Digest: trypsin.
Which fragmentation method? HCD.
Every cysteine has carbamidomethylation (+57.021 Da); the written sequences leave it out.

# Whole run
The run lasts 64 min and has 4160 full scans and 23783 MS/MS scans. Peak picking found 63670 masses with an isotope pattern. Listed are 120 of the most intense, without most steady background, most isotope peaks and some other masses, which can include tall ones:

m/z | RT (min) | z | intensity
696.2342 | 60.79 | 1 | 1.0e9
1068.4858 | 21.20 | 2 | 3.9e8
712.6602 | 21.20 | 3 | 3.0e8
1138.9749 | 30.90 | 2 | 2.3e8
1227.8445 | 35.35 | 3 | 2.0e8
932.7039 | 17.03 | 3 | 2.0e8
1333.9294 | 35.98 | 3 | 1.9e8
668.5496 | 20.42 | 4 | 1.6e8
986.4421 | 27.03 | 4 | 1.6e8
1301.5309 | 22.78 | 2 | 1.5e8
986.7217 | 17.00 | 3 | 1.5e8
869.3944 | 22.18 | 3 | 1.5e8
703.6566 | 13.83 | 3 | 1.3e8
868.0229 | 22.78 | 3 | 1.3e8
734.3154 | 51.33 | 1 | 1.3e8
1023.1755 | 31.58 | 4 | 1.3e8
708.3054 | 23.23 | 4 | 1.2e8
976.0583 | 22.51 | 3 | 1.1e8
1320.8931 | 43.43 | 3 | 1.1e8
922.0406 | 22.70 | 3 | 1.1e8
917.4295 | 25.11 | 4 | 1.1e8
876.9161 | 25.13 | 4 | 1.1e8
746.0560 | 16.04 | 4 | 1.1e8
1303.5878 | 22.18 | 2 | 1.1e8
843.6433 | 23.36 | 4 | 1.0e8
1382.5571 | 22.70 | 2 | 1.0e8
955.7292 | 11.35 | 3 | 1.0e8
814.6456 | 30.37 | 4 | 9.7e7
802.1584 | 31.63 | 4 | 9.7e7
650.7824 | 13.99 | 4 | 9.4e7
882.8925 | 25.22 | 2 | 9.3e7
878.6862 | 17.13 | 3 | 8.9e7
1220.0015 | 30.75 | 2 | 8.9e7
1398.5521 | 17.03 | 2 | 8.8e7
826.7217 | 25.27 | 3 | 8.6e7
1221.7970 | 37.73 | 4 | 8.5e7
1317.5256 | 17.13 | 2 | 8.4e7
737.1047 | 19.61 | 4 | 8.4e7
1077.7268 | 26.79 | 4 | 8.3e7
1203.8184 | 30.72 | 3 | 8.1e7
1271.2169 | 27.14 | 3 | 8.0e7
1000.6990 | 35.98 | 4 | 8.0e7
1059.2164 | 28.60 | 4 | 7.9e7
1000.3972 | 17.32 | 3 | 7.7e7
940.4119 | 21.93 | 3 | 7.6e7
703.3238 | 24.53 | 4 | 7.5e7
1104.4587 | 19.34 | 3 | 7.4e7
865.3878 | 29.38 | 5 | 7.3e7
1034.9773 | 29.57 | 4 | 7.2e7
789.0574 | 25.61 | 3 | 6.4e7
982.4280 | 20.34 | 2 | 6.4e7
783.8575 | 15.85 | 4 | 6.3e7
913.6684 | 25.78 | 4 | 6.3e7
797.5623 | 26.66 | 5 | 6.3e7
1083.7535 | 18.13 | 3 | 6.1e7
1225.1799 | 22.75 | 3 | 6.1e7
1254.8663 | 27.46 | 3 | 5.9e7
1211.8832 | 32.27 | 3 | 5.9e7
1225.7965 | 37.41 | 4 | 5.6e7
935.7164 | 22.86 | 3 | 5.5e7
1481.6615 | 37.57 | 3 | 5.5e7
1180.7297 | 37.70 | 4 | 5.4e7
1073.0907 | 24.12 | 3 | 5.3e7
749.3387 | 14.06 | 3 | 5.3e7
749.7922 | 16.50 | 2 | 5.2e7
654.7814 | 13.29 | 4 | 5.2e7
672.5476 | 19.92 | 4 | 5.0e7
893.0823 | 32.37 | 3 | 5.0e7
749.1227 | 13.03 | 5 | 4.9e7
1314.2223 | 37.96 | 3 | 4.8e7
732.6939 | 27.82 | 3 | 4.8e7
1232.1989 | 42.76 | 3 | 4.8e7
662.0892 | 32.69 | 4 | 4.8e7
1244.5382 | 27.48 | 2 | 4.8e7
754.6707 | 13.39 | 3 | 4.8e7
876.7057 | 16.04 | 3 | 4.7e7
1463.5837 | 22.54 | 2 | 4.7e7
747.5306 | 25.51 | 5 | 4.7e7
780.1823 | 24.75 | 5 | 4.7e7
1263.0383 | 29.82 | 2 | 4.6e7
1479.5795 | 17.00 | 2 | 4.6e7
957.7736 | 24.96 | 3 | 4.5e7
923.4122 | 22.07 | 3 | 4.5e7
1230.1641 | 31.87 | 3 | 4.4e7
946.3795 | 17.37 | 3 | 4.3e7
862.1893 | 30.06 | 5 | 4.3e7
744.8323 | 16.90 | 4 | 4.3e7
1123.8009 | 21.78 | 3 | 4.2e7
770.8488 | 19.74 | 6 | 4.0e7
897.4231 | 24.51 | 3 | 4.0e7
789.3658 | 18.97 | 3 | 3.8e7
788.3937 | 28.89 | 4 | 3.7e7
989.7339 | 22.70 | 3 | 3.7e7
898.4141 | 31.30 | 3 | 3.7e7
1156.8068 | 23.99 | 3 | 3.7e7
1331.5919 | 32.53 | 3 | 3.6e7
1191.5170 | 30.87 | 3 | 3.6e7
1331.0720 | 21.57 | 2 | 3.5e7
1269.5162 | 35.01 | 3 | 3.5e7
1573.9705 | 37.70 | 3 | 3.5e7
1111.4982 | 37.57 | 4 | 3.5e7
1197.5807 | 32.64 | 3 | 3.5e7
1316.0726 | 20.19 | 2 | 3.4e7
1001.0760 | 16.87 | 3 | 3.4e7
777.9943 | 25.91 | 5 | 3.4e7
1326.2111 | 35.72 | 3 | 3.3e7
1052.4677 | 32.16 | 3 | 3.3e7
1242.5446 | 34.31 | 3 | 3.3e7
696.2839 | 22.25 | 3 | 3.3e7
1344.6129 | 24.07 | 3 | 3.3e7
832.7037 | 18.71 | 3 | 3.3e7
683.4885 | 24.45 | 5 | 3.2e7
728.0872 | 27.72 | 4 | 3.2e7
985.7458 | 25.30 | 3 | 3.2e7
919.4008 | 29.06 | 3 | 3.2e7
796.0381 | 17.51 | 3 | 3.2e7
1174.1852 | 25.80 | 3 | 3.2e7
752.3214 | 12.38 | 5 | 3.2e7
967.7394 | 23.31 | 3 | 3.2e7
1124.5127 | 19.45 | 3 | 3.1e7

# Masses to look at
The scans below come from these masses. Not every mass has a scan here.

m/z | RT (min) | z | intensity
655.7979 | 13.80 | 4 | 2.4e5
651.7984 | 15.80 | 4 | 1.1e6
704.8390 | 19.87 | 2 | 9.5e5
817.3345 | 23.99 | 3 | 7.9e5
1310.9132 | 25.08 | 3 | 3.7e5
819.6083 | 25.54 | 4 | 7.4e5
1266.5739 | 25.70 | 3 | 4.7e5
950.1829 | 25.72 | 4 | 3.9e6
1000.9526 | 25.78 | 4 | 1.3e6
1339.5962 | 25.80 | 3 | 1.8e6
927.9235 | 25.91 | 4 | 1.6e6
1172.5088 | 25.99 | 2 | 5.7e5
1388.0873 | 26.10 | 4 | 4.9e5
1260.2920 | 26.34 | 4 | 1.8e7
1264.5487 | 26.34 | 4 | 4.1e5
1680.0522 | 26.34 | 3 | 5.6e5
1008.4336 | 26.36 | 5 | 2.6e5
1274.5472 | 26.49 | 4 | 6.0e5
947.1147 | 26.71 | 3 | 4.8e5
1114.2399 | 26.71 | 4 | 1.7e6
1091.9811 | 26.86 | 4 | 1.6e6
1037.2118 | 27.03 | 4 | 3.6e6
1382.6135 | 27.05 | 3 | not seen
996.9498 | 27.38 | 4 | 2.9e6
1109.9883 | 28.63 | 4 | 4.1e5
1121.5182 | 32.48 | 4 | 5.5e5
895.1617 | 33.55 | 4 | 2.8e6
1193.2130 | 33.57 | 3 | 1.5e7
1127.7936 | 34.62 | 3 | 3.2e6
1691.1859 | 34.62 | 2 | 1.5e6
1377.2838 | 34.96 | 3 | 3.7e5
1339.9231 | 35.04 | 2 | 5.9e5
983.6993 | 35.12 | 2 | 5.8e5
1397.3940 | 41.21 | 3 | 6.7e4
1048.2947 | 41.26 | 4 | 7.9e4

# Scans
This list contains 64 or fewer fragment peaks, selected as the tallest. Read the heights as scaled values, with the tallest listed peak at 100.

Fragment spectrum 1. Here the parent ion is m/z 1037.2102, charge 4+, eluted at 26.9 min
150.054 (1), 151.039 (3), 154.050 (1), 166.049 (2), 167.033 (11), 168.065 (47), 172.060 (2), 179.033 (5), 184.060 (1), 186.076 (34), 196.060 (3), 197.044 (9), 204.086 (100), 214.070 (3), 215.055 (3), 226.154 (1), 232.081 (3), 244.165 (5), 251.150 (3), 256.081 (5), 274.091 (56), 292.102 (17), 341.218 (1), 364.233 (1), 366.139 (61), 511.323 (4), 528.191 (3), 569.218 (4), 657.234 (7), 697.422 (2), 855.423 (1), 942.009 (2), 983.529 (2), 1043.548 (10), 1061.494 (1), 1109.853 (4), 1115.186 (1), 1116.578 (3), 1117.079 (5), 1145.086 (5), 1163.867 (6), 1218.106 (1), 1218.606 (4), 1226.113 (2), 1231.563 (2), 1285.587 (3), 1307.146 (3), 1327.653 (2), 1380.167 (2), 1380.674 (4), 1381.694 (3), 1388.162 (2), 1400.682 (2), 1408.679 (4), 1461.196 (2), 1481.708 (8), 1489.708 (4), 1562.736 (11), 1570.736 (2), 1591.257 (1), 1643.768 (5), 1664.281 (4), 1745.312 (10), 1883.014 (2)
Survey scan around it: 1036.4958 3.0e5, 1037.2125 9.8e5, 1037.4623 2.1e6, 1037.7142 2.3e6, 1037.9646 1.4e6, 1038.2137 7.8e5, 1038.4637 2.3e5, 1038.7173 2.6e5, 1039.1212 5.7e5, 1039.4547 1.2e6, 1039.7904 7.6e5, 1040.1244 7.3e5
Putative IDs:
  LHINHNN[Glycan:HexNAc5Hex5Fuc1NeuAc1]LTESVGPLPK, 0.90
Marked peaks:
mz,ion
168.065,HexNAc-2H2O
186.076,HexNAc-H2O
204.086,HexNAc
226.154,y2-H2O
244.165,y2
251.150,b2
274.091,NeuAc-H2O
292.102,NeuAc
364.233,b3
366.139,HexHexNAc
511.323,y5
528.191,Hex2HexNAc
657.234,HexHexNAcNeuAc
697.422,y7
942.009,Y0++
1043.548,Y1++
1116.578,Y1+Fuc++
1117.079,Y1+Fuc++ 13C
1145.086,Y2++
1218.106,Y2+Fuc++
1218.606,Y2+Fuc++ 13C
1226.113,Y3++
1307.146,Y4++
1388.162,Y5++
1883.014,Y0

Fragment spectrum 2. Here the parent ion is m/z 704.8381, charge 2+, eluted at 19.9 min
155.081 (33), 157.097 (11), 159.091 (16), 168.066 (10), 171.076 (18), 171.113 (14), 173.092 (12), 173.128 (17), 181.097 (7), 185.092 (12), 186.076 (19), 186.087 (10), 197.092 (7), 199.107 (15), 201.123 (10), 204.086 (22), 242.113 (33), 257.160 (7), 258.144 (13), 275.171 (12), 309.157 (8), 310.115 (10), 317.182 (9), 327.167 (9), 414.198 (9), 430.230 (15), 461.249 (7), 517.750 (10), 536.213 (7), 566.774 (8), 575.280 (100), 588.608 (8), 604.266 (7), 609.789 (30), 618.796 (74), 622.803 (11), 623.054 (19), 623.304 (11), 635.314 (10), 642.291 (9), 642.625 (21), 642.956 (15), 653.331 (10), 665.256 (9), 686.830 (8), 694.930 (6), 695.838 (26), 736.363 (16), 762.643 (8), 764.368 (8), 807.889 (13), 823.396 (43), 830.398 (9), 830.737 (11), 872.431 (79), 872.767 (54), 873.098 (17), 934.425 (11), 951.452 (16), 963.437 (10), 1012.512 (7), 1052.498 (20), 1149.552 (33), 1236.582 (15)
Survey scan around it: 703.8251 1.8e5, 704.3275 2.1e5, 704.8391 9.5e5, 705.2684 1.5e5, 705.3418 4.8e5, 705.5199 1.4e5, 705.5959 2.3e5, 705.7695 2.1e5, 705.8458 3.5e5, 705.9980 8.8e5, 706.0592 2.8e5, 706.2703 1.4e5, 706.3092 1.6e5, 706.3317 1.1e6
Putative IDs:
  ATSPTQSTSSWQK, 0.99
Marked peaks:
mz,ion
155.081,b2-H2O
157.097,int SP-CO
159.091,Imm-W
171.113,int PT-CO
173.092,b2
181.097,int PT-H2O
185.092,int SP
199.107,int PT
242.113,b3-H2O
257.160,y2-H2O
258.144,y2-NH3
275.171,y2
309.157,int PTQ-H2O
327.167,int PTQ
414.198,int SPTQ
461.249,y3
517.750,y9-H2O++
575.280,y10++
609.789,y11-H2O++
618.796,y11++
635.314,y5
695.838,precursor-H2O++
736.363,y6
823.396,y7
934.425,y8-NH3
951.452,y8
1052.498,y9
1149.552,y10
1236.582,y11

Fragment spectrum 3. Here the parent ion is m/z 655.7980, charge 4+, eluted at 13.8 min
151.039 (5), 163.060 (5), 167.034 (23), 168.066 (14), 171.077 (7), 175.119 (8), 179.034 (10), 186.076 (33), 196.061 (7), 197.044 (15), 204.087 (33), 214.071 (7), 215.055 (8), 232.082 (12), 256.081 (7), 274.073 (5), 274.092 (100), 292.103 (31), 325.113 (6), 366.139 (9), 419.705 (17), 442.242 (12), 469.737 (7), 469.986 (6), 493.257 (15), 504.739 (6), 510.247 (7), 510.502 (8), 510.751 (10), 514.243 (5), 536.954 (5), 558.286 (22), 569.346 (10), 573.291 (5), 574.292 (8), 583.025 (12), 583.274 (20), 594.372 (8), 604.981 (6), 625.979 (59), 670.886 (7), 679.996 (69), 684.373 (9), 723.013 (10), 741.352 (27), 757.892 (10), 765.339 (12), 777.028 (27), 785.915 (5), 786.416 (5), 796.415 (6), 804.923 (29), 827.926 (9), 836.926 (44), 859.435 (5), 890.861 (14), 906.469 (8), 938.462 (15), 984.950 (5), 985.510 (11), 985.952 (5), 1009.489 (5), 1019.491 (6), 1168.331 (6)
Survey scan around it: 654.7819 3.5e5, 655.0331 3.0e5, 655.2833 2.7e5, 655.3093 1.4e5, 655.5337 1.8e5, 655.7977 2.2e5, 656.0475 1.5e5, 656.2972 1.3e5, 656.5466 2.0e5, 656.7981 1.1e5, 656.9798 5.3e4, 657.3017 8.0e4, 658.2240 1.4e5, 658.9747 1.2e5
Putative IDs: unidentified

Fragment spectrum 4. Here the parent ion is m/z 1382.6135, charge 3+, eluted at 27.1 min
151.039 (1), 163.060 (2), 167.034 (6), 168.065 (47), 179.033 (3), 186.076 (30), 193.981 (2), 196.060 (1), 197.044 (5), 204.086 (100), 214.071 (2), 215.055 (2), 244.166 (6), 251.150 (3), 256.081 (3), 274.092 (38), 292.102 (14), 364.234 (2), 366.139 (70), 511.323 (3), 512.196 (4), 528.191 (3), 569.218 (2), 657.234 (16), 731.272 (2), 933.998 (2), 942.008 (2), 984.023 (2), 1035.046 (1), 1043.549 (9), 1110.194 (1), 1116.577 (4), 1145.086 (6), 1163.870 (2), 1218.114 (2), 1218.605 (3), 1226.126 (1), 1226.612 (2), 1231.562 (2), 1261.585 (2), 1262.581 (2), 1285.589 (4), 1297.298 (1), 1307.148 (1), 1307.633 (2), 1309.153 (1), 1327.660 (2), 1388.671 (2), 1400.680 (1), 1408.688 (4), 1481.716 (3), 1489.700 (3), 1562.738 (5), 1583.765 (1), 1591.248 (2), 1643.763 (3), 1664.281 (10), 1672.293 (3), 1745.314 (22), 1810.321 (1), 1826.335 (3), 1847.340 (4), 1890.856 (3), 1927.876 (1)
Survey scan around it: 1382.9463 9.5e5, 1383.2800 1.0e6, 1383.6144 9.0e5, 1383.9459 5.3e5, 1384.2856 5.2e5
Putative IDs:
  LHINHNN[Glycan:HexNAc5Hex5Fuc1NeuAc1]LTESVGPLPK, 0.90
Marked peaks:
mz,ion
168.065,HexNAc-2H2O
186.076,HexNAc-H2O
204.086,HexNAc
244.166,y2
251.150,b2
274.092,NeuAc-H2O
292.102,NeuAc
364.234,b3
366.139,HexHexNAc
511.323,y5
512.196,HexHexNAcFuc
528.191,Hex2HexNAc
657.234,HexHexNAcNeuAc
942.008,Y0++
1043.549,Y1++
1116.577,Y1+Fuc++
1145.086,Y2++
1218.114,Y2+Fuc++
1218.605,Y2+Fuc++ 13C
1226.126,Y3++
1307.148,Y4++

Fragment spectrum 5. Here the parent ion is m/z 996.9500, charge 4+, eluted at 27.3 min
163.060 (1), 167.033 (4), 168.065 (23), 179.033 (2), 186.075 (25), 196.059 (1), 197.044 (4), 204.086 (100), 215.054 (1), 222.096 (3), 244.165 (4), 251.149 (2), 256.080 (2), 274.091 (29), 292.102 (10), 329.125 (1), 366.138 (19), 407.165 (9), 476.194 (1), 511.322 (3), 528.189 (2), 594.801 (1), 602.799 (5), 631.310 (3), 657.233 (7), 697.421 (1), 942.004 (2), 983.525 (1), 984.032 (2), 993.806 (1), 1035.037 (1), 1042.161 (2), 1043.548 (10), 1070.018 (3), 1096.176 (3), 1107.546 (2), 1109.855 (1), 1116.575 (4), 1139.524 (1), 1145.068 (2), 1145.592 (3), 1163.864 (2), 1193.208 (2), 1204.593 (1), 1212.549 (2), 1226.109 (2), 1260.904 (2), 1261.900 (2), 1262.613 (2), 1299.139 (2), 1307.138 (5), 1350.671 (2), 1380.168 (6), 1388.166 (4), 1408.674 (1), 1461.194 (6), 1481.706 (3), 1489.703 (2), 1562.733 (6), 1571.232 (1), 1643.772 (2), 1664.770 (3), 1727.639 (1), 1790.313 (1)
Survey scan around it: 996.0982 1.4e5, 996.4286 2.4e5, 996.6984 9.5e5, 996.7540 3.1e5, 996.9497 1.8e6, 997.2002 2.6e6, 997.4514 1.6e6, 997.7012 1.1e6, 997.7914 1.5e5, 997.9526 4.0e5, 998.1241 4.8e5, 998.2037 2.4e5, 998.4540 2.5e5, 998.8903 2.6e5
Putative IDs:
  LHINHNN[Glycan:HexNAc5Hex4Fuc1NeuAc1]LTESVGPLPK selected as M+1, 0.90
Marked peaks:
mz,ion
168.065,HexNAc-2H2O
186.075,HexNAc-H2O
204.086,HexNAc
244.165,y2
251.149,b2
274.091,NeuAc-H2O
292.102,NeuAc
366.138,HexHexNAc
511.322,y5
528.189,Hex2HexNAc
657.233,HexHexNAcNeuAc
697.421,y7
942.004,Y0++
1043.548,Y1++
1116.575,Y1+Fuc++
1145.068,Y2++
1226.109,Y3++
1307.138,Y4++
1388.166,Y5++

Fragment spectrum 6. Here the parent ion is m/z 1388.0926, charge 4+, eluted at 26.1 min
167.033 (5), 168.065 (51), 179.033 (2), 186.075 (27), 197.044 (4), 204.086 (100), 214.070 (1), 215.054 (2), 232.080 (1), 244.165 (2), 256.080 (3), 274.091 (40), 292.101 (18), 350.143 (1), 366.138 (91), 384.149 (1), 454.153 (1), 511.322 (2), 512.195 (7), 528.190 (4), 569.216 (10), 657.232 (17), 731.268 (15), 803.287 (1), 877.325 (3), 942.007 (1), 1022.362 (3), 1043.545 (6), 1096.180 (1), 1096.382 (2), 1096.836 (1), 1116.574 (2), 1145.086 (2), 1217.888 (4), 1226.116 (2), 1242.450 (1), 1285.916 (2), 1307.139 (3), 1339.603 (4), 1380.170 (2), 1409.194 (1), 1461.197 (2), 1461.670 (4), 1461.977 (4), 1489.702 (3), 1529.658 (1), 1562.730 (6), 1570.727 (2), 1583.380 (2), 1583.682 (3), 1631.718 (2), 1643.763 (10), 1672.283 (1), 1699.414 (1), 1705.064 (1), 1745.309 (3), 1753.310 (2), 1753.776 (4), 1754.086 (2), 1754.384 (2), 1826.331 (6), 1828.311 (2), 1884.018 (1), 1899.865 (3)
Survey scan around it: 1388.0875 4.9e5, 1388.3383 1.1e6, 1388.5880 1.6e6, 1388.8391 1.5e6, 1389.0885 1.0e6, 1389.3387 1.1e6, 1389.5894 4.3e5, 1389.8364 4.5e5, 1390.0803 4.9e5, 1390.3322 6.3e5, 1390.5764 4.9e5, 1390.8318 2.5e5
Putative IDs: no peptide assigned

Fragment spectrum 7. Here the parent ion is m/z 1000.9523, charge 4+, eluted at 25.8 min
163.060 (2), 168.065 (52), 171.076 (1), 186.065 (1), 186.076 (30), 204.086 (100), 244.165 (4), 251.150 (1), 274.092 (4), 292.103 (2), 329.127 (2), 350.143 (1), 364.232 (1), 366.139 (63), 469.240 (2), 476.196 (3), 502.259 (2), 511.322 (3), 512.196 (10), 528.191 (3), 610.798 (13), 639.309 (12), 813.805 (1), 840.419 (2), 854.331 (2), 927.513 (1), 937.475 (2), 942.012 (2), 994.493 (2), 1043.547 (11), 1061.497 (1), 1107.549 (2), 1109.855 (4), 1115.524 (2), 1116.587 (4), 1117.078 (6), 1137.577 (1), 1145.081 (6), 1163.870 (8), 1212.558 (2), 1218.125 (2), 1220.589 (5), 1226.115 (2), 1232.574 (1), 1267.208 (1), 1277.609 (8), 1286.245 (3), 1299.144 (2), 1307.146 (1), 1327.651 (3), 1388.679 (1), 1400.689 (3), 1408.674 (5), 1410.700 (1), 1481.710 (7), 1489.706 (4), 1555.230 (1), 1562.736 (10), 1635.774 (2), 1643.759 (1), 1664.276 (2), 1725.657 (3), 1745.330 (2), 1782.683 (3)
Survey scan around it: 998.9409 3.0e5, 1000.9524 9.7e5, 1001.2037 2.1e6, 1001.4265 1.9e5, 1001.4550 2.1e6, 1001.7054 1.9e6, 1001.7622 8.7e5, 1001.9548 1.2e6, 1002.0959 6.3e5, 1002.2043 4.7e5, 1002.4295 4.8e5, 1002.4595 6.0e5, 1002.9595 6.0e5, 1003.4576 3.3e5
Putative IDs:
  LHINHNNLTESVGPLPK, glycosylated (about 2118 Da of glycan, composition uncertain), 0.90
Marked peaks:
mz,ion
168.065,HexNAc-2H2O
186.076,HexNAc-H2O
204.086,HexNAc
244.165,y2
251.150,b2
364.232,b3
366.139,HexHexNAc
511.322,y5
512.196,HexHexNAcFuc
528.191,Hex2HexNAc
927.513,y9
942.012,Y0++
1043.547,Y1++
1145.081,Y2++
1218.125,Y2+Fuc++
1226.115,Y3++
1307.146,Y4++

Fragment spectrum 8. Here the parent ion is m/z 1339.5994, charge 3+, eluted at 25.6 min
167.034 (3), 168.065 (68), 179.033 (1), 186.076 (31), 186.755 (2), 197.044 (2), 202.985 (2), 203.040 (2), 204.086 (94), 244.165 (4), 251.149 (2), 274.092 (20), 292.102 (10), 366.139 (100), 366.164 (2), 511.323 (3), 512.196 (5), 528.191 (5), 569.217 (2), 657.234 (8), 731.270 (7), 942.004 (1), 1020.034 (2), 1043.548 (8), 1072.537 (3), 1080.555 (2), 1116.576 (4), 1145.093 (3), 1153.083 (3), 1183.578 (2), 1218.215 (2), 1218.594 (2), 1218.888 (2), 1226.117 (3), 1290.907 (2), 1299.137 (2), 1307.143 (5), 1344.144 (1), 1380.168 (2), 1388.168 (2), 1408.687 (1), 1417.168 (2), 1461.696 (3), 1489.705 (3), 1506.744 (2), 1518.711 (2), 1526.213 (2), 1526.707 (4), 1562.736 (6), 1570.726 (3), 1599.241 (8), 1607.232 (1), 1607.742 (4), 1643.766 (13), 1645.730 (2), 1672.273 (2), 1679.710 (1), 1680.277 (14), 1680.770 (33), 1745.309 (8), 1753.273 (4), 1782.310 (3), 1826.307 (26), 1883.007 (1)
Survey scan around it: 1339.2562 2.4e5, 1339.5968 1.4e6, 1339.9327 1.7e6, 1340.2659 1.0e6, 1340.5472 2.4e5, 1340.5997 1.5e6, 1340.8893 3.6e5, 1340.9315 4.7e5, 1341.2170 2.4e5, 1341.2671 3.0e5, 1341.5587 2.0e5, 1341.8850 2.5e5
Putative IDs: none found

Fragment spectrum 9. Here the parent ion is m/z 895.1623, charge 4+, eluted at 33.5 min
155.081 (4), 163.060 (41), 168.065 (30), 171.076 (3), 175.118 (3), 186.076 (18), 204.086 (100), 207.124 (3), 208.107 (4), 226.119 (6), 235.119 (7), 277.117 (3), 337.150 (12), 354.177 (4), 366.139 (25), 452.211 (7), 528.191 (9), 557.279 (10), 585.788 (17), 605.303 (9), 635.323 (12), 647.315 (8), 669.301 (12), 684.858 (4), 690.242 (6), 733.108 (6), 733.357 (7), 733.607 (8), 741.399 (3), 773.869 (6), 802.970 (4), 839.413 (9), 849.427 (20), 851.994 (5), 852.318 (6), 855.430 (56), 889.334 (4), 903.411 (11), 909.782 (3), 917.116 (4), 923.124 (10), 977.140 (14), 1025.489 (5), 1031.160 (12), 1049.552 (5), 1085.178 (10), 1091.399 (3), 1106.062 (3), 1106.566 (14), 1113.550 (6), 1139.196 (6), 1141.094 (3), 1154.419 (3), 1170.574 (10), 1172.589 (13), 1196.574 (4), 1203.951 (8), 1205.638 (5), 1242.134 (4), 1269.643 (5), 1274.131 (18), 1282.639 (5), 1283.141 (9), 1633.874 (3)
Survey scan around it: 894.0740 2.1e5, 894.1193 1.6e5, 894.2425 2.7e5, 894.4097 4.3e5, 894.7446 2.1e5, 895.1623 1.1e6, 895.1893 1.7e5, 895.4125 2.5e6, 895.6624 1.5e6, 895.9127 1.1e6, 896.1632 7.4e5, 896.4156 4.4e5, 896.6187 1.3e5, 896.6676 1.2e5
Putative IDs:
  QPQPN[Glycan:HexNAc2Hex5]VSELVVGPLPHPSYM[Oxidation]R, 0.90
Marked peaks:
mz,ion
155.081,int GP
168.065,HexNAc-2H2O
175.118,y1
186.076,HexNAc-H2O
204.086,HexNAc
207.124,int PH-CO
208.107,b2-H2O
226.119,b2
235.119,int PH
337.150,b3-NH3
354.177,b3
366.139,HexHexNAc
452.211,y7++
528.191,Hex2HexNAc
557.279,y9++
585.788,y10++
605.303,y5-CH4SO
635.323,y11++
647.315,b6-NH3
669.301,y5
684.858,y12++
733.108,Y3++++
733.357,b7-H2O
741.399,y13++
839.413,y7-CH4SO
855.430,Y1+++
903.411,y7
923.124,Y2+++
977.140,Y3+++
1031.160,Y4+++
1049.552,y9-CH4SO
1085.178,Y5+++
1106.566,y10-CH4SO
1113.550,y9
1170.574,y10
1205.638,y11-CH4SO
1269.643,y11
1282.639,Y1++
1283.141,Y1++ 13C
1633.874,y15-CH4SO

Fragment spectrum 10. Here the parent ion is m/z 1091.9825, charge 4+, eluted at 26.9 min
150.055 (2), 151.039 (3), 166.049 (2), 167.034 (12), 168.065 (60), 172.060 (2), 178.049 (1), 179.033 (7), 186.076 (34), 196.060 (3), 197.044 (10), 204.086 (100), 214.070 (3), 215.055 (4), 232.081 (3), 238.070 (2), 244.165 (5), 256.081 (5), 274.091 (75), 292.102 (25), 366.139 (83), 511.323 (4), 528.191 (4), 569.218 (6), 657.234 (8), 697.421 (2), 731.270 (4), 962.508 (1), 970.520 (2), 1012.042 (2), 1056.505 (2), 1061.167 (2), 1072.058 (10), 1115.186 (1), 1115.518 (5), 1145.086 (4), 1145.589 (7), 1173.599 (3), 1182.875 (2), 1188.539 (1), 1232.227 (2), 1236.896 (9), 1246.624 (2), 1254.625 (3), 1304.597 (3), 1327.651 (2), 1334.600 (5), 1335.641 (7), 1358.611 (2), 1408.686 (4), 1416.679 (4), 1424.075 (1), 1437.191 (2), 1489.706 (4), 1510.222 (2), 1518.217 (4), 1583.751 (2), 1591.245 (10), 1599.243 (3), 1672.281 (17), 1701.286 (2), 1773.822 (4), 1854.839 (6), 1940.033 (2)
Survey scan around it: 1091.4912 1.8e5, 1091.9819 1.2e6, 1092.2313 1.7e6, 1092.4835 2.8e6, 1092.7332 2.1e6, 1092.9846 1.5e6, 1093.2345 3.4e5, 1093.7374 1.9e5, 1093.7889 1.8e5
Putative IDs: none found

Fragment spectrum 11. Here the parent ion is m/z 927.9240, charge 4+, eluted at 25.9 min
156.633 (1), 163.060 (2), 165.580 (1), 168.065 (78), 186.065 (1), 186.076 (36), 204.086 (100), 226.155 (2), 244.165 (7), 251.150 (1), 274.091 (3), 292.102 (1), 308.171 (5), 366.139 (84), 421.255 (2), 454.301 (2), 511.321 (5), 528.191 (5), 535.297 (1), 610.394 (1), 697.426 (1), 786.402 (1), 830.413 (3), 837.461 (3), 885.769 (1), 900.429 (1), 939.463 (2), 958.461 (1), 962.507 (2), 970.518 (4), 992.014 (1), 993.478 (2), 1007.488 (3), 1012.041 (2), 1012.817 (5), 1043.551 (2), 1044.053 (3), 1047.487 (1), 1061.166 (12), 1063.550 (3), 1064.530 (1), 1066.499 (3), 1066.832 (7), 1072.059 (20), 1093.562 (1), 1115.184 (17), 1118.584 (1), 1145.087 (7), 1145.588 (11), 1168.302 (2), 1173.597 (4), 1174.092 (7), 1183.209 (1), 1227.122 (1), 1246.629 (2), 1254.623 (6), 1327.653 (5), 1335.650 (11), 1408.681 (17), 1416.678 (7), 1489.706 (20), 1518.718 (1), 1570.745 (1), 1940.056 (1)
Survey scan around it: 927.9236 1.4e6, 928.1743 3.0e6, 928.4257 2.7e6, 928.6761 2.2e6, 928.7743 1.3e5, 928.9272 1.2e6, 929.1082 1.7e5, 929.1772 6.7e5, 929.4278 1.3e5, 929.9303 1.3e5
Putative IDs:
  LHINHNNLTESVGPLPK with an N-glycan of about 1826 Da, composition not settled, 0.90
Marked peaks:
mz,ion
168.065,HexNAc-2H2O
186.076,HexNAc-H2O
204.086,HexNAc
226.155,y2-H2O
244.165,y2
251.150,b2
308.171,b5++
366.139,HexHexNAc
454.301,y4
511.321,y5
528.191,Hex2HexNAc
610.394,y6
697.426,y7
1043.551,Y1++
1044.053,Y1++ 13C
1145.087,Y2++
1145.588,Y2++ 13C

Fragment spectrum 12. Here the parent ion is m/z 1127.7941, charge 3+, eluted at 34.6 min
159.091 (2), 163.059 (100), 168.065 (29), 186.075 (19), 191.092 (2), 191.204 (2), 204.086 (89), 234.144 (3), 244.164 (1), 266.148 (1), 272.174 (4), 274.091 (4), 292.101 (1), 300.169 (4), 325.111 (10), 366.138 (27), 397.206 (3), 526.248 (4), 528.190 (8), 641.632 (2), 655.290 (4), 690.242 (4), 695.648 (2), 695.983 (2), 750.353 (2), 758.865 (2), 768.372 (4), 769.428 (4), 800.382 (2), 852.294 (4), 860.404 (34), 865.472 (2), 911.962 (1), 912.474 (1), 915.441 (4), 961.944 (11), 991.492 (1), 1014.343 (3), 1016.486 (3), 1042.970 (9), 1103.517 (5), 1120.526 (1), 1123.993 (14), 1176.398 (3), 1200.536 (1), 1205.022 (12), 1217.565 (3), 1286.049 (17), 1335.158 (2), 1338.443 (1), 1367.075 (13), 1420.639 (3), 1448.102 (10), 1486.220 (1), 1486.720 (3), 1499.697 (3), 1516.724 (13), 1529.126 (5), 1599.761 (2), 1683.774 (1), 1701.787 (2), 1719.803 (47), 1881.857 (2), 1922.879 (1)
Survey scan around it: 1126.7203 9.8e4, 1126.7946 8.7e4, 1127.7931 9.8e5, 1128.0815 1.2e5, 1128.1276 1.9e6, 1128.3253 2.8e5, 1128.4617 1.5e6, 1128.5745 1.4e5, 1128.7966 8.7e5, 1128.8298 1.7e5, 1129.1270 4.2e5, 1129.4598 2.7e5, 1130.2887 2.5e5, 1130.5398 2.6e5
Putative IDs:
  LWNSTFLEEYSK carrying about 1865 Da of N-glycan of unsettled composition, 0.90
Marked peaks:
mz,ion
159.091,Imm-W
168.065,HexNAc-2H2O
186.075,HexNAc-H2O
204.086,HexNAc
234.144,y2
272.174,a2
300.169,b2
366.138,HexHexNAc
397.206,y3
526.248,y4
528.190,Hex2HexNAc
641.632,Y2+++
655.290,y5
695.648,Y3+++
695.983,Y3+++ 13C
758.865,Y0++
768.372,y6
860.404,Y1++
915.441,y7
961.944,Y2++
991.492,b8
1016.486,y8
1042.970,Y3++
1103.517,y9
1120.526,b9
1123.993,Y4++
1200.536,y10-NH3
1205.022,Y5++
1217.565,y10
1516.724,Y0
1719.803,Y1
1922.879,Y2

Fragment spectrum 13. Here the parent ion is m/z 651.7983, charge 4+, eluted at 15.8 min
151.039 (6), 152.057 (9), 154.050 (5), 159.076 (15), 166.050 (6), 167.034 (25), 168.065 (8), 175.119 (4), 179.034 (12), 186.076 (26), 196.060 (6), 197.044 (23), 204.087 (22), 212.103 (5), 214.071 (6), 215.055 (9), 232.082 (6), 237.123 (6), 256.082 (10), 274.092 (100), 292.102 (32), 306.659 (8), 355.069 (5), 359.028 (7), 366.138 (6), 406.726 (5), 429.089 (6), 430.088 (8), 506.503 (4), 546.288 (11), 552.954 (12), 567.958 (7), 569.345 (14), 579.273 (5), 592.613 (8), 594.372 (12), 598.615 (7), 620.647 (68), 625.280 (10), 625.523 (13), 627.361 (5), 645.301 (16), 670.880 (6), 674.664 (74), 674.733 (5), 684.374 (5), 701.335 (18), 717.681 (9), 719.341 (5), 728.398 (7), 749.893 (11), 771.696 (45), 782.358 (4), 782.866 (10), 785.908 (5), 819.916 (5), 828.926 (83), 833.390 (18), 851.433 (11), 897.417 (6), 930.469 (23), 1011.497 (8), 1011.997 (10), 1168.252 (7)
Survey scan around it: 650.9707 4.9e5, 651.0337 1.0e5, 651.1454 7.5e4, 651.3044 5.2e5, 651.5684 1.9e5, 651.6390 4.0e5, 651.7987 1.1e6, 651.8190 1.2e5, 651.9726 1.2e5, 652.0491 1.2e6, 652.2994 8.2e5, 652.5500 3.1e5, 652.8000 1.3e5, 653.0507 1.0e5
Putative IDs: unknown

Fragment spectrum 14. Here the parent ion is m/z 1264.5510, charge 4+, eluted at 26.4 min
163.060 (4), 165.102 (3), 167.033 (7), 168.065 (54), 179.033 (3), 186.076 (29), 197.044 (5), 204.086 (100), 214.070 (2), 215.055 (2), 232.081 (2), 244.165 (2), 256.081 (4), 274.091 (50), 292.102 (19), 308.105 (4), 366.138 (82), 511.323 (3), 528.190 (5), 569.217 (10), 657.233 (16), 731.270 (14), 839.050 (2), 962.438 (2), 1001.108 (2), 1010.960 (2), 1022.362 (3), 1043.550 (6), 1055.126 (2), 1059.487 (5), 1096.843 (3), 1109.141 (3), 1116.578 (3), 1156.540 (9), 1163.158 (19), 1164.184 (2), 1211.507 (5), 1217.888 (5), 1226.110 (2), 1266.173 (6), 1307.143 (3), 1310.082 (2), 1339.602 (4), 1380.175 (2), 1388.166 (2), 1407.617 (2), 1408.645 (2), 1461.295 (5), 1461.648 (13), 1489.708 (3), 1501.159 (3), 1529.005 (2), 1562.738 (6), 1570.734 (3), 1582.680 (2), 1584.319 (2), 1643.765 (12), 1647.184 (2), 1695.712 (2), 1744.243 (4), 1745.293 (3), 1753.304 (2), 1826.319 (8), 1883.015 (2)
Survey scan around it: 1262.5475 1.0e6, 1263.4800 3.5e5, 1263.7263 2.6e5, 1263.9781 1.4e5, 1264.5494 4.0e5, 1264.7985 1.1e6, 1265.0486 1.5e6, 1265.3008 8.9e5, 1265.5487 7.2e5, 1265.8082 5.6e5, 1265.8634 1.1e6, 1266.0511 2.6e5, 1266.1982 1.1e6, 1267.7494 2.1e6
Putative IDs: unassigned

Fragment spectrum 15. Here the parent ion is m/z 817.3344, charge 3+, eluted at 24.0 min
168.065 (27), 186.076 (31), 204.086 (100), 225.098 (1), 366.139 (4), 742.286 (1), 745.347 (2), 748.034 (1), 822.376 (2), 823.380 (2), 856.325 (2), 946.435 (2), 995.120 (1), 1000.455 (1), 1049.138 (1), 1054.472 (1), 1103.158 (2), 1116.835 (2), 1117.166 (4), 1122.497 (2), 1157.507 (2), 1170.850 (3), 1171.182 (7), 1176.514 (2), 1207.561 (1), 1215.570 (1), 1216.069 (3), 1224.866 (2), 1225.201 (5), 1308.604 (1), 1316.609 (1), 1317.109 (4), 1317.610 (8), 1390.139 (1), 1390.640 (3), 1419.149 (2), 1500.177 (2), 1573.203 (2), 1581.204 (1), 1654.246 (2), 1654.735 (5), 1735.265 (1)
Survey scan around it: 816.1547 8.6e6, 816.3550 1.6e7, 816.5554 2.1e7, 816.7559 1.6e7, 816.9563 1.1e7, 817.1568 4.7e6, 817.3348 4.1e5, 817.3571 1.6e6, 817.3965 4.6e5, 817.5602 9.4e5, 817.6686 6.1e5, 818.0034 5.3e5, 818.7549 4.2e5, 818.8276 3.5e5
Putative IDs:
  GNEPVYTSTQEDCINSCCSTK, 0.60
Marked peaks:
mz,ion
742.286,y6
856.325,y7

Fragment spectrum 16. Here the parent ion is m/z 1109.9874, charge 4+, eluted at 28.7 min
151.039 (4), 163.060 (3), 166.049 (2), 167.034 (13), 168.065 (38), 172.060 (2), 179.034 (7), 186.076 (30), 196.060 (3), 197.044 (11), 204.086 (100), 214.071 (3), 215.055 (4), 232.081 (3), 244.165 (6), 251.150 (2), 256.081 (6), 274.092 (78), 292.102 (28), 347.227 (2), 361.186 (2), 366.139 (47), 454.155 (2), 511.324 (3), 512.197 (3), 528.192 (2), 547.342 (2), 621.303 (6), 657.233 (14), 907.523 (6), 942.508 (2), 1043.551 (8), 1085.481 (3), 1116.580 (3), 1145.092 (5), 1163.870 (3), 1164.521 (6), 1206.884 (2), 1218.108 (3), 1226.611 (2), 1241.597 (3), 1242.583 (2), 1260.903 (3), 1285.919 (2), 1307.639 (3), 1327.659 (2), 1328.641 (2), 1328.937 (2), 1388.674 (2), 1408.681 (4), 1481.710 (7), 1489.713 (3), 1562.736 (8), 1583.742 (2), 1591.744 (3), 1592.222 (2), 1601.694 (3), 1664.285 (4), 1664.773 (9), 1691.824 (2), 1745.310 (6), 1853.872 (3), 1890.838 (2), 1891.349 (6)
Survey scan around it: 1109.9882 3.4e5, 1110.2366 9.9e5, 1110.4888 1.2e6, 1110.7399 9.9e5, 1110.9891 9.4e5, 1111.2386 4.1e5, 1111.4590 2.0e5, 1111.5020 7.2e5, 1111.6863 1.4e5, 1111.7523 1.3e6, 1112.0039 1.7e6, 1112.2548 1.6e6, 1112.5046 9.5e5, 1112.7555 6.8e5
Putative IDs: no peptide assigned

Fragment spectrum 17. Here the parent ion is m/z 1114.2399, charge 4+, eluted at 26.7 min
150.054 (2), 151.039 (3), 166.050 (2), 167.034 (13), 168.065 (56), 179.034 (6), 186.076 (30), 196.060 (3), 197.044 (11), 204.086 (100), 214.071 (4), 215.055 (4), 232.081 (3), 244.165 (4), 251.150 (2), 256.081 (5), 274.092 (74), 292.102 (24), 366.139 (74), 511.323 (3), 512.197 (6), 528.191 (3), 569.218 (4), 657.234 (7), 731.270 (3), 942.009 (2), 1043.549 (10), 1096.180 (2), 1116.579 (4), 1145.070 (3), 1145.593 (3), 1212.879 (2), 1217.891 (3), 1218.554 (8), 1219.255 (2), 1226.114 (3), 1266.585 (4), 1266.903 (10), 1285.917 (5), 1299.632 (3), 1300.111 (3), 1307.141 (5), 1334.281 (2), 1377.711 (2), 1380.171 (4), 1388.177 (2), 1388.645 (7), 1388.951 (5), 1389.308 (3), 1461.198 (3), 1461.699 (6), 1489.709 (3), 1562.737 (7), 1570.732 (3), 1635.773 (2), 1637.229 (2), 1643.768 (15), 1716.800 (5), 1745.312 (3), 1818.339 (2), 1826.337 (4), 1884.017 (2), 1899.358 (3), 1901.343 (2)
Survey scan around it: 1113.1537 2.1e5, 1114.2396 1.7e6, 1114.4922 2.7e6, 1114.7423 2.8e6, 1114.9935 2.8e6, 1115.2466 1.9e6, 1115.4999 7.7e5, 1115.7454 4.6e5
Putative IDs: unassigned

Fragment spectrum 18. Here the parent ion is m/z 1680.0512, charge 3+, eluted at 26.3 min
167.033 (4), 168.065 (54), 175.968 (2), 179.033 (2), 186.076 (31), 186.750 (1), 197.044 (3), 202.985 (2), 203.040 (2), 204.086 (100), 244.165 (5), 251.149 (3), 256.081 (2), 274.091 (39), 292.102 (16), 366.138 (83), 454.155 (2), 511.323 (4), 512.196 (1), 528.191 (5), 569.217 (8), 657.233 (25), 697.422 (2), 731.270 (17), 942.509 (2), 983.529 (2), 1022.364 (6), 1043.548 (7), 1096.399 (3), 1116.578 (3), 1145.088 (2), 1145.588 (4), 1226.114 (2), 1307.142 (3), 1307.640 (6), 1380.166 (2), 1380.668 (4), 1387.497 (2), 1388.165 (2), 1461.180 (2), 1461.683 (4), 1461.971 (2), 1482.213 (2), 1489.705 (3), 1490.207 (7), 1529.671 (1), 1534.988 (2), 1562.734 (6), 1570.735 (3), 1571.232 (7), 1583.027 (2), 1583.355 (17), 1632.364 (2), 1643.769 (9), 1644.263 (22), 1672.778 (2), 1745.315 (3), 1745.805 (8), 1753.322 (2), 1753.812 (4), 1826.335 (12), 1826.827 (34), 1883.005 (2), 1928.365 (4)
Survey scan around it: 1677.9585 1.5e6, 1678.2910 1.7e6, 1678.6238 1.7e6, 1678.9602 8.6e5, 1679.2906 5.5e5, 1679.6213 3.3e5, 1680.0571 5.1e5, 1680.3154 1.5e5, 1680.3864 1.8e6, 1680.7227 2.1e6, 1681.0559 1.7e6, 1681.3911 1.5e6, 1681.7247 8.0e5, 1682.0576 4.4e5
Putative IDs:
  LHINHNNLTESVGPLPK plus an N-glycan near 3155 Da; its composition is open, 0.90
Marked peaks:
mz,ion
168.065,HexNAc-2H2O
186.076,HexNAc-H2O
204.086,HexNAc
244.165,y2
251.149,b2
274.091,NeuAc-H2O
292.102,NeuAc
366.138,HexHexNAc
511.323,y5
512.196,HexHexNAcFuc
528.191,Hex2HexNAc
657.233,HexHexNAcNeuAc
697.422,y7
1043.548,Y1++
1116.578,Y1+Fuc++
1145.088,Y2++
1145.588,Y2++ 13C
1226.114,Y3++
1307.142,Y4++
1307.640,Y4++ 13C
1388.165,Y5++
1883.005,Y0

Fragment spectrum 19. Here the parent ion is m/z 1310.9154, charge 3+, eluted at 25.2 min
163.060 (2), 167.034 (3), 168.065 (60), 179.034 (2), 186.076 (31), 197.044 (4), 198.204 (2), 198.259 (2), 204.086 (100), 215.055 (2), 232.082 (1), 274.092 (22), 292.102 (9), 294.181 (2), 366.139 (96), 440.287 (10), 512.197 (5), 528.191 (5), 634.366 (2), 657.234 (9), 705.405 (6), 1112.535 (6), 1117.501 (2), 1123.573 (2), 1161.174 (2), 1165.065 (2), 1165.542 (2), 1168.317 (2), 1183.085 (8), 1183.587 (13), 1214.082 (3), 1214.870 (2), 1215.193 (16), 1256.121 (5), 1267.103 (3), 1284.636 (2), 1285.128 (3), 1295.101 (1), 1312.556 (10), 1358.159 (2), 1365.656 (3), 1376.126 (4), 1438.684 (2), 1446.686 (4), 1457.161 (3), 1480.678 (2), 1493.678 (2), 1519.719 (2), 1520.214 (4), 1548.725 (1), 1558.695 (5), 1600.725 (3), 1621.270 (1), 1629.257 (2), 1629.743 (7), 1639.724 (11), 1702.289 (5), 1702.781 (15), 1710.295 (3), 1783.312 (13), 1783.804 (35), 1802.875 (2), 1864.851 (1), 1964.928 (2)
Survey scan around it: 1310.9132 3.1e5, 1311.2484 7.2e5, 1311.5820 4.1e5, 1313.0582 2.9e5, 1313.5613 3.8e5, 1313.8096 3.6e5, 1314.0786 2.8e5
Putative IDs: not identified

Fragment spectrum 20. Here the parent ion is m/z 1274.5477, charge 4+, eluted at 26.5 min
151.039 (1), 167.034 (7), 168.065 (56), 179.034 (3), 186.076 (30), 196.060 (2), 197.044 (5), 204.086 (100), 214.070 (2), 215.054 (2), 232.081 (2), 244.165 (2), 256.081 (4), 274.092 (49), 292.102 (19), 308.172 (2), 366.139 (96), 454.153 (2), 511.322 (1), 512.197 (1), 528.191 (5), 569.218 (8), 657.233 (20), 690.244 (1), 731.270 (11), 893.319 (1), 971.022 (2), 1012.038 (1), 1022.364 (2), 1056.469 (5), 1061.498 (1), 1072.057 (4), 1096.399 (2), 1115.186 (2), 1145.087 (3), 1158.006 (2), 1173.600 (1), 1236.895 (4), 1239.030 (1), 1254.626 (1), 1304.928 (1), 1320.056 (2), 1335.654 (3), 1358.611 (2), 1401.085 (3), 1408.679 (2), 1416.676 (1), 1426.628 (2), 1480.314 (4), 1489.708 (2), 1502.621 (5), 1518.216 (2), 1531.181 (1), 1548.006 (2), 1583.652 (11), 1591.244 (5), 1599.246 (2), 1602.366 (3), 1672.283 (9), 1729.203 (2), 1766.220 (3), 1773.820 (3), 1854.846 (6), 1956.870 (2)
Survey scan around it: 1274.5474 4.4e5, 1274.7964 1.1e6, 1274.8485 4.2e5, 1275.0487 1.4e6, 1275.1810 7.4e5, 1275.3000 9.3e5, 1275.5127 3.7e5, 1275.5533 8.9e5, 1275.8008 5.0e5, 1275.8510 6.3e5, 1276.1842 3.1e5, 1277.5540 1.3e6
Putative IDs: unidentified

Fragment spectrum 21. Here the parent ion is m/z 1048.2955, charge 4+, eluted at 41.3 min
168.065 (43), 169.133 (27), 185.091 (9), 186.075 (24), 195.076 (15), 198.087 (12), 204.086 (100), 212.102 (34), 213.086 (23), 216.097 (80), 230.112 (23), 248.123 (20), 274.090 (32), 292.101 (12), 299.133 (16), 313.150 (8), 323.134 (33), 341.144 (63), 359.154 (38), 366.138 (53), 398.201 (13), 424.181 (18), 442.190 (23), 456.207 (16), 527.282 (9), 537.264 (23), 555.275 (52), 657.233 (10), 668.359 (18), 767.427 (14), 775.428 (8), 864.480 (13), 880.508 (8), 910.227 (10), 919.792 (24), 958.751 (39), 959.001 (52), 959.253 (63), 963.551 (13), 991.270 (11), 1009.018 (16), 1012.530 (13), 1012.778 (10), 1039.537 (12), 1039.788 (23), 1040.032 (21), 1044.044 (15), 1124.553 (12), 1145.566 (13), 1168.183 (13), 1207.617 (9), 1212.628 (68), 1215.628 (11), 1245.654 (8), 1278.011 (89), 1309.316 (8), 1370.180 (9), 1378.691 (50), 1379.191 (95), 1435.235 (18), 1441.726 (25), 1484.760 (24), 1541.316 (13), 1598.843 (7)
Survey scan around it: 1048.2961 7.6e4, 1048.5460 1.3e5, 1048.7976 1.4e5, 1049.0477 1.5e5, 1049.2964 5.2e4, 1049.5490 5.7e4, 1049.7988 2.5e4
Putative IDs:
  [Acetyl]-TSQPVPNETIIVLPSNVINFSQAEKPEPTNQGQDSLKK, 0.90
Marked peaks:
mz,ion
213.086,b2-H2O
299.133,int PSN
313.150,int SQP
341.144,b3-H2O
359.154,b3
398.201,int PSNV
442.190,int PNET
456.207,b4
527.282,a5
537.264,b5-H2O
555.275,b5
668.359,int PNETII
775.428,y7
958.751,y35++++
959.001,y35++++ 13C
959.253,y35++++ 13C2
1012.530,y37++++
1012.778,y37++++ 13C
1044.044,precursor-NH3++++
1212.628,y33+++
1215.628,y11
1245.654,y34+++
1278.011,y35+++
1370.180,y25-NH3++
1378.691,y25++
1379.191,y25++ 13C
1435.235,y26++
1441.726,y13
1484.760,y27++
1541.316,y28++

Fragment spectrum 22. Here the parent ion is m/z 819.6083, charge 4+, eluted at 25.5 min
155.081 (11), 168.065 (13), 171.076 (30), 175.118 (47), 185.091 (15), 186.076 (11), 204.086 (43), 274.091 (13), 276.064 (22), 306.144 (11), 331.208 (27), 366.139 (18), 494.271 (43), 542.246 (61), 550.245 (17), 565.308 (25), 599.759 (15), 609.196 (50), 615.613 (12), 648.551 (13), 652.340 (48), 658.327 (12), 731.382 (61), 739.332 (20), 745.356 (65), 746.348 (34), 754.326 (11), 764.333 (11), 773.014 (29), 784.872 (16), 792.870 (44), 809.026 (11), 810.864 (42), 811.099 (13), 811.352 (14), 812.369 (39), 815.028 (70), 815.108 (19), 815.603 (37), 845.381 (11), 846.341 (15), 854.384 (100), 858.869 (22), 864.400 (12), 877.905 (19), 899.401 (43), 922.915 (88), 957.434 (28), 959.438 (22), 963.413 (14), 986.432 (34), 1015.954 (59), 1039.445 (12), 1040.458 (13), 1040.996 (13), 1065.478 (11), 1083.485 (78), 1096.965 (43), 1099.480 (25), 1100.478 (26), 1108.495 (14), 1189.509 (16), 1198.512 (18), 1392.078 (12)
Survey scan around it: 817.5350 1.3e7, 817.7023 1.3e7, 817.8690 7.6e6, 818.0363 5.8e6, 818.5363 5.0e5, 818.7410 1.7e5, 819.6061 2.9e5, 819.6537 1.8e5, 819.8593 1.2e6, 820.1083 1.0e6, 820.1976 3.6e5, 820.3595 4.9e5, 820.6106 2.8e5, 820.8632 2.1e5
Putative IDs:
  GPP[Oxidation]GHLGVP[Oxidation]GP[Oxidation]QGP[Oxidation]SGQP[Oxidation]GYCDPSSCSAYGVR, 0.35
Marked peaks:
mz,ion
155.081,b2
175.118,y1
331.208,y3
494.271,y4
542.246,y10++
565.308,y5
599.759,y11++
609.196,int P[Oxidation]GYCD
652.340,y6
731.382,b8
792.870,b17++
812.369,y7
815.108,precursor-H2O++++
846.341,y15++
877.905,b19++
899.401,y8
959.438,b20++
986.432,y9
1039.445,b21++
1065.478,y10-H2O
1083.485,y10
1096.965,b22++
1198.512,y11

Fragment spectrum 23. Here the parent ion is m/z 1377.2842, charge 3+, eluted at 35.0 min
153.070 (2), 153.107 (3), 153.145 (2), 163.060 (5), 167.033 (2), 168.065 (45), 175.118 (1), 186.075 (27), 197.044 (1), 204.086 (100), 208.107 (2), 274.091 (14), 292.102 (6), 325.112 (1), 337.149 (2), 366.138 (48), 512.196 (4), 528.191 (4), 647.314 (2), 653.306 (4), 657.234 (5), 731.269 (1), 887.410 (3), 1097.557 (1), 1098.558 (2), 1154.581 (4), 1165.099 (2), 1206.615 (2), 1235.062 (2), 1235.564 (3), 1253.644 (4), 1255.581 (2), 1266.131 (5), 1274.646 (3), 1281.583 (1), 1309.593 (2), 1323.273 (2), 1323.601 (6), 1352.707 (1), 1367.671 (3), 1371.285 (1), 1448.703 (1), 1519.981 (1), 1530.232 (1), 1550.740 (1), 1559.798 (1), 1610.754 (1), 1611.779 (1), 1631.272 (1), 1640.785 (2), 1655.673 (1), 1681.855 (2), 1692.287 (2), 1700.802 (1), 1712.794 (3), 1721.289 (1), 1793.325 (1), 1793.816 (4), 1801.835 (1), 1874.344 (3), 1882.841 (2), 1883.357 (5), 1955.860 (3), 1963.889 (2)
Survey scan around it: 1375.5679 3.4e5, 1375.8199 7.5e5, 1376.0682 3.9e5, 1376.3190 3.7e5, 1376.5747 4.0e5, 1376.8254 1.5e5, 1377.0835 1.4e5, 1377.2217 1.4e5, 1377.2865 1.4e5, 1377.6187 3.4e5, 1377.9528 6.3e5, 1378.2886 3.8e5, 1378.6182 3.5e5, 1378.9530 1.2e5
Putative IDs: unknown

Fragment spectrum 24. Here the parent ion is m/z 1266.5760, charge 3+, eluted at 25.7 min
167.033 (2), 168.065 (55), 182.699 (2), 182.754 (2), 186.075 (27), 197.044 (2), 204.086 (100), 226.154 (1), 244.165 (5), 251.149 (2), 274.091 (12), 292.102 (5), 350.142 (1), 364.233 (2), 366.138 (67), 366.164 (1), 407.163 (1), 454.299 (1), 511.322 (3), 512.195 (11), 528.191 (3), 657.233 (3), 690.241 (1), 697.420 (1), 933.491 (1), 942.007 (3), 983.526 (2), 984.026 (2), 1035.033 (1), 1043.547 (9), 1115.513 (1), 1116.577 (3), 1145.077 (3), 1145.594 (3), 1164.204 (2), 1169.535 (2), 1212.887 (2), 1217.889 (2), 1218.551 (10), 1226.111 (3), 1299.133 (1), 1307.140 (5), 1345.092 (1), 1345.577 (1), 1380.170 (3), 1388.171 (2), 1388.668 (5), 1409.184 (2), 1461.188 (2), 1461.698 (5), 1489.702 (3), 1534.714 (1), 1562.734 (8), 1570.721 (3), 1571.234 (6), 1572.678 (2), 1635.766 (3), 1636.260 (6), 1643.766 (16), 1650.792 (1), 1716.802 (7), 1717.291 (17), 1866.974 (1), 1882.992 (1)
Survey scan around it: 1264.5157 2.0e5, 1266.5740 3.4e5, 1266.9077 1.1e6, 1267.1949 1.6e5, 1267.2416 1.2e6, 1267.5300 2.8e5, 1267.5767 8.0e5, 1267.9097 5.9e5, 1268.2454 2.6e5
Putative IDs:
  LHINHNNLTESVGPLPK, glycosylated (about 1915 Da of glycan, composition uncertain), 0.90
Marked peaks:
mz,ion
168.065,HexNAc-2H2O
186.075,HexNAc-H2O
204.086,HexNAc
226.154,y2-H2O
244.165,y2
251.149,b2
364.233,b3
366.138,HexHexNAc
454.299,y4
511.322,y5
512.195,HexHexNAcFuc
528.191,Hex2HexNAc
697.420,y7
942.007,Y0++
1043.547,Y1++
1116.577,Y1+Fuc++
1145.077,Y2++
1226.111,Y3++
1307.140,Y4++
1388.171,Y5++
1388.668,Y5++ 13C
1882.992,Y0

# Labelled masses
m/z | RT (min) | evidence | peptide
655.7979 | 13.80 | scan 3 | no label
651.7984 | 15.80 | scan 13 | no label
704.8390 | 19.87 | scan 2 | ATSPTQSTSSWQK
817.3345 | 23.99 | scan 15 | GNEPVYTSTQEDCINSCCSTK (uncertain)
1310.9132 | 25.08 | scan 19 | no label
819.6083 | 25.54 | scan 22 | GPP[Oxidation]GHLGVP[Oxidation]GP[Oxidation]QGP[Oxidation]SGQP[Oxidation]GYCDPSSCSAYGVR (only a guess)
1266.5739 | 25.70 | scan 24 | LHINHNNLTESVGPLPK plus an N-glycan near 1915 Da; its composition is open
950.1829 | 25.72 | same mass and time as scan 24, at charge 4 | LHINHNNLTESVGPLPK carrying about 1915 Da of N-glycan of unsettled composition
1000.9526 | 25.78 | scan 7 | LHINHNNLTESVGPLPK carrying about 2118 Da of N-glycan of unsettled composition
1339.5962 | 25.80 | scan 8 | no label
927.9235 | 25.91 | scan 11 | LHINHNNLTESVGPLPK carrying about 1826 Da of N-glycan of unsettled composition
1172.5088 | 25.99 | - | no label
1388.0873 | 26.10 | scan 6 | no label
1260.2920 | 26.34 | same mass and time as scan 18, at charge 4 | LHINHNNLTESVGPLPK with an N-glycan of about 3155 Da, composition not settled
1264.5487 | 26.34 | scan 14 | no label
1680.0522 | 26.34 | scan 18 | LHINHNNLTESVGPLPK with an N-glycan of about 3155 Da, composition not settled
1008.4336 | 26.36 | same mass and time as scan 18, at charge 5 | LHINHNNLTESVGPLPK carrying about 3155 Da of N-glycan of unsettled composition
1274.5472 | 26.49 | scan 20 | no label
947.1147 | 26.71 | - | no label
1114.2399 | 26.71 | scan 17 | no label
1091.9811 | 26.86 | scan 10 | no label
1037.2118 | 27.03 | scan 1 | LHINHNN[Glycan:HexNAc5Hex5Fuc1NeuAc1]LTESVGPLPK
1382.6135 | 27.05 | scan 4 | LHINHNN[Glycan:HexNAc5Hex5Fuc1NeuAc1]LTESVGPLPK
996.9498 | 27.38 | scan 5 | LHINHNN[Glycan:HexNAc5Hex4Fuc1NeuAc1]LTESVGPLPK selected as M+1
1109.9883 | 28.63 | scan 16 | no label
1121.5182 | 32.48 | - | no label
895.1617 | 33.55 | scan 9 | QPQPN[Glycan:HexNAc2Hex5]VSELVVGPLPHPSYM[Oxidation]R
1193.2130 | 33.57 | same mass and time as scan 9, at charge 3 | QPQPN[Glycan:HexNAc2Hex5]VSELVVGPLPHPSYM[Oxidation]R
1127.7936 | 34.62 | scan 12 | LWNSTFLEEYSK plus an N-glycan near 1865 Da; its composition is open
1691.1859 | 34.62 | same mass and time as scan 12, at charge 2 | LWNSTFLEEYSK plus an N-glycan near 1865 Da; its composition is open
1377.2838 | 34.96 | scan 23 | no label
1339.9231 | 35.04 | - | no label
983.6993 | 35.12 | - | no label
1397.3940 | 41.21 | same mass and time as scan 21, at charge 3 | [Acetyl]-TSQPVPNETIIVLPSNVINFSQAEKPEPTNQGQDSLKK
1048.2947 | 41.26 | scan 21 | [Acetyl]-TSQPVPNETIIVLPSNVINFSQAEKPEPTNQGQDSLKK